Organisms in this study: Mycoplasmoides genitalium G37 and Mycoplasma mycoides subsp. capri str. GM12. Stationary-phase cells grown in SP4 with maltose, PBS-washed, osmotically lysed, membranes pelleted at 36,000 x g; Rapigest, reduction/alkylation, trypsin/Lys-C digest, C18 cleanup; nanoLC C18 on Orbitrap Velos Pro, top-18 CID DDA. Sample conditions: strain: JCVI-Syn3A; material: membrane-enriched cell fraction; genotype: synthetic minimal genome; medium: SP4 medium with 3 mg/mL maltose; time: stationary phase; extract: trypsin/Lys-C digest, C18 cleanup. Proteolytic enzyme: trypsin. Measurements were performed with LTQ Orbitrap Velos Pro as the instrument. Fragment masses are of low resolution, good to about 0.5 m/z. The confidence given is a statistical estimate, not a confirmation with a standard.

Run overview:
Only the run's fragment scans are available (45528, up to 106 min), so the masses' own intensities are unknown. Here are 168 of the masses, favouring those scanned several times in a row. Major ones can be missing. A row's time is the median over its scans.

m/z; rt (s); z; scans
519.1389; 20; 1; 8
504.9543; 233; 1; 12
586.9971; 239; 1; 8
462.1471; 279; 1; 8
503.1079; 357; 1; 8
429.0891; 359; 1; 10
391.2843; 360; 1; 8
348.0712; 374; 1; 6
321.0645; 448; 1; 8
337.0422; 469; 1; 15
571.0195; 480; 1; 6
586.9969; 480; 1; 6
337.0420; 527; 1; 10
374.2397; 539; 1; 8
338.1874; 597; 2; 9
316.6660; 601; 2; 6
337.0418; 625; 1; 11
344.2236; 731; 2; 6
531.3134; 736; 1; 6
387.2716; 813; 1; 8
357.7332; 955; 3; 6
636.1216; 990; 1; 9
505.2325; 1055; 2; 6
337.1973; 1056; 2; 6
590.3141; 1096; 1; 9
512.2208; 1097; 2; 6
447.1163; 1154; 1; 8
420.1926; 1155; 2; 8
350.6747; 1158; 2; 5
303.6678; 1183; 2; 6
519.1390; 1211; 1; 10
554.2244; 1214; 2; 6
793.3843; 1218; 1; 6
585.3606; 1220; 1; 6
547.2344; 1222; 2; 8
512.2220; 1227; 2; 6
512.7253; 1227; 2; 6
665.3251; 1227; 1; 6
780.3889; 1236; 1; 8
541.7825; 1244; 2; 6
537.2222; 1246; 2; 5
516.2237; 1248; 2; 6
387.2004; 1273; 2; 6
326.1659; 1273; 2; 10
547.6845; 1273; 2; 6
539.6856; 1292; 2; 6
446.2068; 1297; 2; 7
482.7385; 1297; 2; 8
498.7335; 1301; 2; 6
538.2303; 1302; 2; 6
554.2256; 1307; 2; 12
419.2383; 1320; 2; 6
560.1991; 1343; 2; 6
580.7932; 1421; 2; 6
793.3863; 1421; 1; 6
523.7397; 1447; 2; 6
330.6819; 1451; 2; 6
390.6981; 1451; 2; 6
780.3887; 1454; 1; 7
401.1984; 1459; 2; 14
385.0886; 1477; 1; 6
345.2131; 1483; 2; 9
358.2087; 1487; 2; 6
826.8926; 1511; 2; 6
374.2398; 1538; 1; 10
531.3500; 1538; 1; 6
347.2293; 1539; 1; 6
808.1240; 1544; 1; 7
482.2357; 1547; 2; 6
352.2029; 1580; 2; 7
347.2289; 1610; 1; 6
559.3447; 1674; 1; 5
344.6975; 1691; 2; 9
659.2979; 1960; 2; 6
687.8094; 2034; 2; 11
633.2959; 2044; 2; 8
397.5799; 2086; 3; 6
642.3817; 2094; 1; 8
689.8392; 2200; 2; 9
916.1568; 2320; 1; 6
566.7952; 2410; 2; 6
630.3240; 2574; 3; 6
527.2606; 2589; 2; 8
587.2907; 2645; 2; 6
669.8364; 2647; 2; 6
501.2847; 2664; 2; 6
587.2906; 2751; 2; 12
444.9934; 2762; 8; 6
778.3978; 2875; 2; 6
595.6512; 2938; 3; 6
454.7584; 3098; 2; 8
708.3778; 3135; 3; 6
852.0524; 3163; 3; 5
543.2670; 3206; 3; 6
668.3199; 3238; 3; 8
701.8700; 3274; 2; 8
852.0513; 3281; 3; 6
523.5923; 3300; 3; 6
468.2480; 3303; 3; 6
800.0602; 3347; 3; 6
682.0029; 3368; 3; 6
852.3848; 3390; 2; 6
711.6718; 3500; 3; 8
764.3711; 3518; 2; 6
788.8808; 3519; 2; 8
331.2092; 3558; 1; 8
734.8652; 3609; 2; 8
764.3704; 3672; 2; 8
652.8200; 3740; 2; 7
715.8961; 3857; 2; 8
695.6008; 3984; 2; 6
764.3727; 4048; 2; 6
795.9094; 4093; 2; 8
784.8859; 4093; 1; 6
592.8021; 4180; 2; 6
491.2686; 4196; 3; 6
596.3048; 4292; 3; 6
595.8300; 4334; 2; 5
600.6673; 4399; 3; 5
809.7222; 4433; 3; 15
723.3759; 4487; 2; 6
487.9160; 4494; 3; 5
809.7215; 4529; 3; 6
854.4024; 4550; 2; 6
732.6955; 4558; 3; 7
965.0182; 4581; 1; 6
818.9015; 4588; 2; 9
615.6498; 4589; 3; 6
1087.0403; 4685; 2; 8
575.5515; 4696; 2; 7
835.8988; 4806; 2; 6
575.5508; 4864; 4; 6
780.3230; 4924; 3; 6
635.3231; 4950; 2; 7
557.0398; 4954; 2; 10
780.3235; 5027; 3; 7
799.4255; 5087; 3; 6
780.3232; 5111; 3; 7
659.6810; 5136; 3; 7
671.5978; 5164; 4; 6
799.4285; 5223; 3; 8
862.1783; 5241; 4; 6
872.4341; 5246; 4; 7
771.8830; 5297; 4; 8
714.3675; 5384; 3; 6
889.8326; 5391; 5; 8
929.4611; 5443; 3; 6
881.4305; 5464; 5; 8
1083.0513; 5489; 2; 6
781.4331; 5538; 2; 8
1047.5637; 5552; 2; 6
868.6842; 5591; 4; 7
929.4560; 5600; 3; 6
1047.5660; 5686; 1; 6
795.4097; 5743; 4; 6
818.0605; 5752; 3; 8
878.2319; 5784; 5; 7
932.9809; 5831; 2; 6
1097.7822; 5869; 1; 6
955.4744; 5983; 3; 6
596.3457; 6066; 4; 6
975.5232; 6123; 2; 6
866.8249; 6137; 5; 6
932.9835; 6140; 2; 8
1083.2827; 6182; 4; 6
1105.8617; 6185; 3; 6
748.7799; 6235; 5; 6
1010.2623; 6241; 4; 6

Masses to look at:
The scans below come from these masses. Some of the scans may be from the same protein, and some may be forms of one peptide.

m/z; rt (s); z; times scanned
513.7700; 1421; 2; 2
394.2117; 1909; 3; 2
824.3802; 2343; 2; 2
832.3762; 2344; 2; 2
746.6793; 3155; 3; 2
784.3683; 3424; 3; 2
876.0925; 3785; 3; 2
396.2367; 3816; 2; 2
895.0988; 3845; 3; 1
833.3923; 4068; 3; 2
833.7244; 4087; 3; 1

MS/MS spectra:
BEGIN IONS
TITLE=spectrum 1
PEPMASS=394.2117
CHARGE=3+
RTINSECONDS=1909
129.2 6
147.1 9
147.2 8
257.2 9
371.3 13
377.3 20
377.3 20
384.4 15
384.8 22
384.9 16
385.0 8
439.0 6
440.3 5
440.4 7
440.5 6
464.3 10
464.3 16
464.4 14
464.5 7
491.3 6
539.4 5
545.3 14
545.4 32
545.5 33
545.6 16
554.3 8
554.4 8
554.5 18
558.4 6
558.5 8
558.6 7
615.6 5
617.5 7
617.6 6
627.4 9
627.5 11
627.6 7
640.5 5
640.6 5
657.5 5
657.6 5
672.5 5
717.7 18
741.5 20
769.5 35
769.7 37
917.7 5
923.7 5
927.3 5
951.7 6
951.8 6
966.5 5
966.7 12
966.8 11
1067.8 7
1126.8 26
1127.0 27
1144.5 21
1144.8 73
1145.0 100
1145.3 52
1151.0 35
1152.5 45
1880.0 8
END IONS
Rank 1: EQLKKDYEK (0.40)
Protein: DUF31 domain-containing protein (TS59_0698, A0AAE2JTM6, Mycoplasma mycoides), if the peptide is right
Fragment annotation: 129.2 y1-H2O, 147.1 y1, 371.3 b3, 439.0 y3, 554.3 y4, 627.5 b5, 923.7 y7

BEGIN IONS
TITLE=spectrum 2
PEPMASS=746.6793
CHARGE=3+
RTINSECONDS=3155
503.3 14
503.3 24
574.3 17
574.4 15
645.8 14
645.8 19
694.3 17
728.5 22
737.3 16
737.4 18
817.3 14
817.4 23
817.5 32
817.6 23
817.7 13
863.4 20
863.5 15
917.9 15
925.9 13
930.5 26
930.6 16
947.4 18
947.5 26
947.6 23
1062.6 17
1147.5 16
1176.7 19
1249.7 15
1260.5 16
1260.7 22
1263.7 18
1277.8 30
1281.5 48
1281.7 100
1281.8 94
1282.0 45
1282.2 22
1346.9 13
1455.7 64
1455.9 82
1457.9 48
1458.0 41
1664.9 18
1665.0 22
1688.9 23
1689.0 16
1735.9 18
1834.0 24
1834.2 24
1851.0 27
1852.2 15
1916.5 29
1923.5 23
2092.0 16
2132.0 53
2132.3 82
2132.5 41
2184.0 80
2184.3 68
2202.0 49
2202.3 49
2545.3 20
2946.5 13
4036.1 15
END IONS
Rank 1: EEQYGQQSQTELNEADIQK (0.75)
Protein: Large ribosomal subunit protein uL29 (rpmC, A0AAE2JTR1, Mycoplasma mycoides), if the peptide is right
Fragment annotation: 503.3 y4, 574.3 y5, 645.8 b11-H2O++, 817.5 y7, 863.4 b7, 925.9 b16++, 930.5 y8, 1665.0 b14, 1688.9 y15, 1735.9 b15, 1851.0 b16, 1852.2 b16 isotope, 2092.0 b18

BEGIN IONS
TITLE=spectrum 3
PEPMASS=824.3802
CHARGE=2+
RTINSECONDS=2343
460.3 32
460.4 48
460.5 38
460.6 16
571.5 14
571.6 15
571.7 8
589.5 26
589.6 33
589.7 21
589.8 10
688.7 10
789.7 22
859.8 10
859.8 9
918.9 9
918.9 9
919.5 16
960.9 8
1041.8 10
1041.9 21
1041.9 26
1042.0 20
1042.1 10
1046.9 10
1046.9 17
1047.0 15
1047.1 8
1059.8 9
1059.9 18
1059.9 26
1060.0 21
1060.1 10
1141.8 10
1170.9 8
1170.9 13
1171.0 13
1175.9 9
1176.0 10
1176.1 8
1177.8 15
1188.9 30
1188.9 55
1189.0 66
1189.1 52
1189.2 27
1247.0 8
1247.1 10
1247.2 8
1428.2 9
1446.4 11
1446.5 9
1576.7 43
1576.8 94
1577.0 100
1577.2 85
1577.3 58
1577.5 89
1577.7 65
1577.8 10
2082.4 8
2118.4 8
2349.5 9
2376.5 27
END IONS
Rank 1: AMQAAEQETVEPDTK (0.90)
Protein: Large ribosomal subunit protein uL29 (rpmC, A0AAE2JTR1, Mycoplasma mycoides)
Fragment annotation: 460.4 y4, 571.6 y5-H2O, 589.6 y5, 688.7 y6, 789.7 y7, 859.8 b8, 918.9 y8, 960.9 b9, 1041.9 b10-H2O, 1046.9 y9, 1059.9 b10, 1170.9 b11-H2O, 1176.0 y10, 1188.9 b11, 1247.0 y11, 1577.0 y14

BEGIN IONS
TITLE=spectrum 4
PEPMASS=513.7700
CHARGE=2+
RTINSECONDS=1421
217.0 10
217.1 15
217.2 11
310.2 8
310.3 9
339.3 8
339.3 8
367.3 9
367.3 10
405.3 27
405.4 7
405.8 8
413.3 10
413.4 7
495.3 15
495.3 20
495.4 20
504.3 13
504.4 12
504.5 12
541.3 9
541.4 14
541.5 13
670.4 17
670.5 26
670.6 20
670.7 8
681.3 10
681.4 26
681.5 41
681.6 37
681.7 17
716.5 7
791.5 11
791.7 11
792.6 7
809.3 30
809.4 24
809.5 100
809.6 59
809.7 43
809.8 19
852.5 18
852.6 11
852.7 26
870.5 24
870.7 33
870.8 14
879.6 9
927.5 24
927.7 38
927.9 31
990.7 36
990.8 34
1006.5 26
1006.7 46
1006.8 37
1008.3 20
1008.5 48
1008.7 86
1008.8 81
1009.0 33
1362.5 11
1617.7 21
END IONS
Rank 1: VGSLEQTHR (0.90)
Protein: Large ribosomal subunit protein uL29 (rpmC, A0AAE2JTR1, Mycoplasma mycoides)
Fragment annotation: 339.3 b4-H2O, 413.3 y3, 541.4 y4, 670.5 y5, 852.7 b8, 870.7 y7, 927.7 y8

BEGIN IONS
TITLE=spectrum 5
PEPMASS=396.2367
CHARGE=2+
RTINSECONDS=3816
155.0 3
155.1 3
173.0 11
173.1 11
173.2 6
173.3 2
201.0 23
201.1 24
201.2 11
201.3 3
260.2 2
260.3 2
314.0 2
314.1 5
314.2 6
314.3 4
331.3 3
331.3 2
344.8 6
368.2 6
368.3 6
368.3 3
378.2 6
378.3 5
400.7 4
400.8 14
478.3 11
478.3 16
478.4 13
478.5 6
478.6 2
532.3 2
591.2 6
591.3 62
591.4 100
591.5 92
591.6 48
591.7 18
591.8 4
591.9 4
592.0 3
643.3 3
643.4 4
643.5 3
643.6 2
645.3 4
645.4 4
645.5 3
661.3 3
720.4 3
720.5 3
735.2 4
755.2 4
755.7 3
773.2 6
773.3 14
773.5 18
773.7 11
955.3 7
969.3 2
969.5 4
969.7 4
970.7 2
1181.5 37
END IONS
Rank 1: AELFALK (0.90)
Protein: Large ribosomal subunit protein uL29 (rpmC, A0AAE2JTR1, Mycoplasma mycoides)
Fragment annotation: 173.1 a2, 201.1 b2, 260.2 y2, 331.3 y3, 478.3 y4, 532.3 b5, 591.4 y5, 645.4 b6, 720.5 y6

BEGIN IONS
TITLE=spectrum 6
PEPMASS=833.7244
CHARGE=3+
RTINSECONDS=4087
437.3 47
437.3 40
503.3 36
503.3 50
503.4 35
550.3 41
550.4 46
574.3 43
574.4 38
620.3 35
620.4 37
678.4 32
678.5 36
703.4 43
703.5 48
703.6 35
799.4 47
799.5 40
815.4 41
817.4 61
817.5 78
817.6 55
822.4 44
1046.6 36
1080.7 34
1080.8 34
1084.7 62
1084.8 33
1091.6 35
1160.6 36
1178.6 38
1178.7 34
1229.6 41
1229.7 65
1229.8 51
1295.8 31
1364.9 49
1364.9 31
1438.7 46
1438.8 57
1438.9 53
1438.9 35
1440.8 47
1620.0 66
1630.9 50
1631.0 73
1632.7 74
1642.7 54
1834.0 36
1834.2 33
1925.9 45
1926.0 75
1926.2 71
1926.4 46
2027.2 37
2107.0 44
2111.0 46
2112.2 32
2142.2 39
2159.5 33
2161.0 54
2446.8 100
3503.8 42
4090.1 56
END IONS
Rank 1: FLEEQYGQQ[+0.9840]SQTELNEADIQK (0.15) or FLEEQYGQQSQ[+0.9840]TELNEADIQK (0.15) or FLEEQYGQ[+0.9840]QSQTELNEADIQK (0.15) or FLEEQ[+0.9840]YGQQSQTELNEADIQK (0.15)
The site of the modification is ambiguous.
Protein: Large ribosomal subunit protein uL29 (rpmC, A0AAE2JTR1, Mycoplasma mycoides), if the peptide is right
Fragment annotation for the leading candidate: 503.3 y4, 574.3 y5, 703.5 y6, 817.5 y7, 1160.6 y10, 1440.8 b12, 1632.7 y14, 1926.0 b16

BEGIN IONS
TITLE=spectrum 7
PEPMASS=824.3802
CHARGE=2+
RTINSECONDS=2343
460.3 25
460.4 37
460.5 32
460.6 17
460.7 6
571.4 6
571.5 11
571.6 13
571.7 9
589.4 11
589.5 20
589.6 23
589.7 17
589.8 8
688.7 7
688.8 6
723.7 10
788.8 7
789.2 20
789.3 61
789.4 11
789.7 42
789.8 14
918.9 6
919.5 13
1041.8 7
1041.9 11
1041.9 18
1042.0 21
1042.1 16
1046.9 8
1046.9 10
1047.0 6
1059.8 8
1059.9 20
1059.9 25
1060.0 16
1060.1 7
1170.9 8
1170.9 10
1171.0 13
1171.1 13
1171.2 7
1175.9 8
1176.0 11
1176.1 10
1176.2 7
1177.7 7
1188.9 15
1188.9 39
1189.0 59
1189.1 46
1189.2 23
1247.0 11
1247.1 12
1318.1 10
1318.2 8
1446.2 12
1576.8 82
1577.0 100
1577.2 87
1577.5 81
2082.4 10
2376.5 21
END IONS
The same precursor as scan 3 and at about the same time. Recurring here: that scan's y5, y6, y7, y8, y9, y10, y11 and y14.
Rank 1: AMQAAEQETVEPDTK (0.99)
Protein: Large ribosomal subunit protein uL29 (rpmC, A0AAE2JTR1, Mycoplasma mycoides)
Fragment annotation: 460.4 y4, 571.6 y5-H2O, 589.6 y5, 688.7 y6, 723.7 y13++, 789.2 y14++, 789.7 y7, 918.9 y8, 1041.9 b10-H2O, 1046.9 y9, 1059.9 b10, 1170.9 b11-H2O, 1176.0 y10, 1188.9 b11, 1247.0 y11, 1318.1 y12, 1577.0 y14

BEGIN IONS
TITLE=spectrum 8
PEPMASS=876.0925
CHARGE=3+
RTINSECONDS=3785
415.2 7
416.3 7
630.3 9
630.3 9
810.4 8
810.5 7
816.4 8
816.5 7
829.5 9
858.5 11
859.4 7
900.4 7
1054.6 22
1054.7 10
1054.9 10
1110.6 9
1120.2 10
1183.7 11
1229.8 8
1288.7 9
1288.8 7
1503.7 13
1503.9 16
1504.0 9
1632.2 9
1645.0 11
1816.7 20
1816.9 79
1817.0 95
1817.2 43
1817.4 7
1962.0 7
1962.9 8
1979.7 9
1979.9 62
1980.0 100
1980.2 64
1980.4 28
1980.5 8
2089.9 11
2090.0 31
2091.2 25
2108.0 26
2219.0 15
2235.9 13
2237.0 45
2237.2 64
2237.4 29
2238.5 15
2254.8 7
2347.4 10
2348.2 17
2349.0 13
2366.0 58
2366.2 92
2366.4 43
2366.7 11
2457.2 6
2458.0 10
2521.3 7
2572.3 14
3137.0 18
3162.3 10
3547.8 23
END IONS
Rank 1: not identified

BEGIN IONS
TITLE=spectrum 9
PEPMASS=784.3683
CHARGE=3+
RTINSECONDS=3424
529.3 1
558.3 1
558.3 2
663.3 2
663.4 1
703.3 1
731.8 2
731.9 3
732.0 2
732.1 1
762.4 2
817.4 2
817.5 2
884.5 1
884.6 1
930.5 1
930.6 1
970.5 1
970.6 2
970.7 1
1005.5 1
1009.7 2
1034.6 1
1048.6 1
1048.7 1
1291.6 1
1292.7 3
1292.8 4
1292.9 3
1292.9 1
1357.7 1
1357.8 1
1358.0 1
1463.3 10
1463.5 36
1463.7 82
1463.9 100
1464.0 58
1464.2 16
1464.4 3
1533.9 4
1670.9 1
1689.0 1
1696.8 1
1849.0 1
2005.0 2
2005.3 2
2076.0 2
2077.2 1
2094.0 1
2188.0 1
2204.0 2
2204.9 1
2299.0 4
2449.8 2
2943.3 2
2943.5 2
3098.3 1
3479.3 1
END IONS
Rank 1: LEEQYGQQSQTELNEADIQK (0.80)
Protein: Large ribosomal subunit protein uL29 (rpmC, A0AAE2JTR1, Mycoplasma mycoides), if the peptide is right
Fragment annotation: 663.4 b5, 817.5 y7, 1292.8 b11

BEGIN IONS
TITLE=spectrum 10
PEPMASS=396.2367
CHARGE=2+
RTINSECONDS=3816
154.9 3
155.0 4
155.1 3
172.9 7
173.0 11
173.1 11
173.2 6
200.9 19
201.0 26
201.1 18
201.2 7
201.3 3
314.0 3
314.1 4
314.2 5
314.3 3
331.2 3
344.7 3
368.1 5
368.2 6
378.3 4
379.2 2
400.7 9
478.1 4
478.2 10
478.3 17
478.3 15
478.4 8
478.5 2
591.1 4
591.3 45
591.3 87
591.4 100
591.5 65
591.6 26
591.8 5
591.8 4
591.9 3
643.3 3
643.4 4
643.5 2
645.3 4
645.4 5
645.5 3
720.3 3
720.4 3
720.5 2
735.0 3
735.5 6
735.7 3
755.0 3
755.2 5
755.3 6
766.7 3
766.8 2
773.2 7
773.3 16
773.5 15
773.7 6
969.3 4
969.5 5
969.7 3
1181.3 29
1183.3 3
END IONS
The same precursor as scan 5 and at about the same time. Recurring here: that scan's b2, b6, y3, y4, y5 and y6.
Rank 1: AELFALK (0.95)
Protein: Large ribosomal subunit protein uL29 (rpmC, A0AAE2JTR1, Mycoplasma mycoides)
Fragment annotation: 173.0 a2, 201.0 b2, 331.2 y3, 478.3 y4, 591.4 y5, 645.4 b6, 720.4 y6

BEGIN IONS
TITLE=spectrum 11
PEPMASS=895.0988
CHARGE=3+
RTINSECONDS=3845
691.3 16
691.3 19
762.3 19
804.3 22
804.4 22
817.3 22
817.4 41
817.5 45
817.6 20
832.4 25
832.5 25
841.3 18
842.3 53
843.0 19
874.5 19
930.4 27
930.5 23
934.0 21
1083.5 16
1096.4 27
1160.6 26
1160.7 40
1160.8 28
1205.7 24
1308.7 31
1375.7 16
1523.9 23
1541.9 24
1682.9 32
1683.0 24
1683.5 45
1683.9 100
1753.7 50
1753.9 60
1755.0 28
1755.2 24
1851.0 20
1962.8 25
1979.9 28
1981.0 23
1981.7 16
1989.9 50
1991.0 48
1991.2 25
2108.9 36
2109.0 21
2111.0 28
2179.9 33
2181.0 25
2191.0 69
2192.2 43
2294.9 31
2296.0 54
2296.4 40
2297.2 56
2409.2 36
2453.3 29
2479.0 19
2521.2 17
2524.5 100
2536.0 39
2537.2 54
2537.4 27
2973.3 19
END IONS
Rank 1: [+57.0215]-KFLEEQYGQQSQTELNEADIQK (0.55) or KFLEE[+57.0215]QYGQQSQTELNEADIQK (0.15)
The site of the modification is ambiguous.
Protein: Large ribosomal subunit protein uL29 (rpmC, A0AAE2JTR1, Mycoplasma mycoides), if the peptide is right
Fragment annotation for the leading candidate: 762.3 b12++, 817.5 y7, 832.4 b6, 930.4 y8, 934.0 b15++, 1160.7 y10, 1308.7 b10, 1375.7 y12, 1523.9 b12, 1753.9 b14, 1755.0 b14 isotope, 1979.9 y17, 2108.9 y18, 2296.0 b19, 2409.2 b20, 2537.4 b21

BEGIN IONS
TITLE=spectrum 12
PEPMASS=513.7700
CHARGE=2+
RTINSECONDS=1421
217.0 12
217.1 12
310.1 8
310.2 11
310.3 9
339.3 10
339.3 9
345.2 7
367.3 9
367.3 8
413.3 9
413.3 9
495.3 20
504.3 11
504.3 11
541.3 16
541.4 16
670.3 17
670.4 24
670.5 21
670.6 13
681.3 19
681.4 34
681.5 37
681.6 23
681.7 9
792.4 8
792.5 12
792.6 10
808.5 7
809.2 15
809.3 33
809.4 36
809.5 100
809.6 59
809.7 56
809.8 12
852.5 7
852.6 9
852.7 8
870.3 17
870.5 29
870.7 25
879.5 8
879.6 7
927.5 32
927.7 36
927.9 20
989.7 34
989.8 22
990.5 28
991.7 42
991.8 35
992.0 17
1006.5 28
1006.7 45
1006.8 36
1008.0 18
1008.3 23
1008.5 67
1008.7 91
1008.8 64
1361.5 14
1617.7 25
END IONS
Same precursor as scan 4 and at about the same time. The peaks in common include that scan's b8, y3, y4, y5, y7 and y8.
Rank 1: VGSLEQTHR (0.90)
Protein: Large ribosomal subunit protein uL29 (rpmC, A0AAE2JTR1, Mycoplasma mycoides)
Fragment annotation: 339.3 b4-H2O, 413.3 y3, 541.3 y4, 670.4 y5, 852.6 b8, 870.5 y7, 927.7 y8

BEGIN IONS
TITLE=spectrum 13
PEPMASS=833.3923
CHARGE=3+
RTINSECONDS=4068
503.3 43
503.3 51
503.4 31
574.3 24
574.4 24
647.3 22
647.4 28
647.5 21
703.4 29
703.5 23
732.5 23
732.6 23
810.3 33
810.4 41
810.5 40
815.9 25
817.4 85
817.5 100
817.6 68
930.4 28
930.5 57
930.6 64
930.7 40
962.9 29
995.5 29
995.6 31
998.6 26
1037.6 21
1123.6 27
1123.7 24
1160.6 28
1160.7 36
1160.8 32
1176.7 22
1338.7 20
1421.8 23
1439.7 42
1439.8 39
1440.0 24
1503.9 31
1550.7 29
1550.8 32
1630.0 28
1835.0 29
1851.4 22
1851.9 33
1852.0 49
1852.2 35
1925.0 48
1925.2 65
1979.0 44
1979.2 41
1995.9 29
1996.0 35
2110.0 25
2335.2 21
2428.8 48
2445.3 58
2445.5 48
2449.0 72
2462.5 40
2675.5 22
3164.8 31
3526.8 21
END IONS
Rank 1: FLEEQYGQQSQTELNEADIQK (0.99)
Protein: Large ribosomal subunit protein uL29 (rpmC, A0AAE2JTR1, Mycoplasma mycoides)
Fragment annotation: 503.3 y4, 574.3 y5, 647.4 b5, 703.4 y6, 810.4 b6, 817.5 y7, 930.6 y8, 962.9 b16++, 995.6 b8, 998.6 b17++, 1123.6 b9, 1160.7 y10, 1338.7 b11, 1421.8 b12-H2O, 1439.7 b12, 1503.9 y13, 1550.7 b13-H2O, 1835.0 y16-NH3, 1852.0 y16, 1925.2 b16, 1996.0 b17, 2335.2 b20-NH3

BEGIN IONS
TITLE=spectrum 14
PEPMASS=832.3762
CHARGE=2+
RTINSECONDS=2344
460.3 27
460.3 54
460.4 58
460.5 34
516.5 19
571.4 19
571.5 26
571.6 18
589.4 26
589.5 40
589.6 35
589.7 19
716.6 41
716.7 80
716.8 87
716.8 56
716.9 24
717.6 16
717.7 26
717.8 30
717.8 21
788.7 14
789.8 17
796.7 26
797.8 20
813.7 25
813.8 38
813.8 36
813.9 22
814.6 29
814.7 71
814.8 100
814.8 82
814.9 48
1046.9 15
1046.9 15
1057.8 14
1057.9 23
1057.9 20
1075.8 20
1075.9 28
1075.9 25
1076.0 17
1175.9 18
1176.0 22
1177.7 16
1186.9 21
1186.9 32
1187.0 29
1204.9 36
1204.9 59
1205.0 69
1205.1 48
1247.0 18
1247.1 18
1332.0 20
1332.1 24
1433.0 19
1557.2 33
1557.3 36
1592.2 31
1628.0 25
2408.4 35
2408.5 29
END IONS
Against scan 3, the neutral mass is about 15.99 Da heavier. The peaks in common include that scan's y4, y5, y7, y9, y10 and y11. Moved by the same mass: that scan's b10 to 1075.9, b11 to 1204.9.
Rank 1: AM[+15.9949]QAAEQETVEPDTK (0.90)
Protein: Large ribosomal subunit protein uL29 (rpmC, A0AAE2JTR1, Mycoplasma mycoides)
Fragment annotation: 460.4 y4, 571.5 y5-H2O, 589.5 y5, 789.8 y7, 1046.9 y9, 1057.9 b10-H2O, 1075.9 b10, 1176.0 y10, 1186.9 b11-H2O, 1204.9 b11, 1247.0 y11

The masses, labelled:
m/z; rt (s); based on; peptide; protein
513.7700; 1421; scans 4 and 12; VGSLEQTHR; rpmC
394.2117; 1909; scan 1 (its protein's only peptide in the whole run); EQLKKDYEK (only a guess); DUF31 domain-containing protein (A0AAE2JTM6), if the peptide is right (rests on one peptide)
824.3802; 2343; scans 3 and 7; AMQAAEQETVEPDTK; rpmC
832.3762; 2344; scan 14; AM[+15.9949]QAAEQETVEPDTK; rpmC
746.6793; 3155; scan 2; EEQYGQQSQTELNEADIQK (uncertain); rpmC, if the peptide is right
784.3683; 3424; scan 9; LEEQYGQQSQTELNEADIQK (uncertain); rpmC, if the peptide is right
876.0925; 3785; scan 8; unlabelled; -
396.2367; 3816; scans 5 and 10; AELFALK; rpmC
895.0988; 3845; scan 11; [+57.0215]-KFLEEQYGQQSQTELNEADIQK (uncertain); rpmC, if the peptide is right
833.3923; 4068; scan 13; FLEEQYGQQSQTELNEADIQK; rpmC
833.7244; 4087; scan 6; FLEEQYGQQ[+0.9840]SQTELNEADIQK (only a guess); rpmC, if the peptide is right

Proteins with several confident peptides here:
- Scans 3, 4, 5, 7, 10, 12, 13 and 14: 4 peptides of Large ribosomal subunit protein uL29 (rpmC, A0AAE2JTR1, Mycoplasma mycoides). These scans cover residues 26-32, 37-45 and 99-134 of its 138 residues. Scans 2, 6, 9 and 11 may belong here too.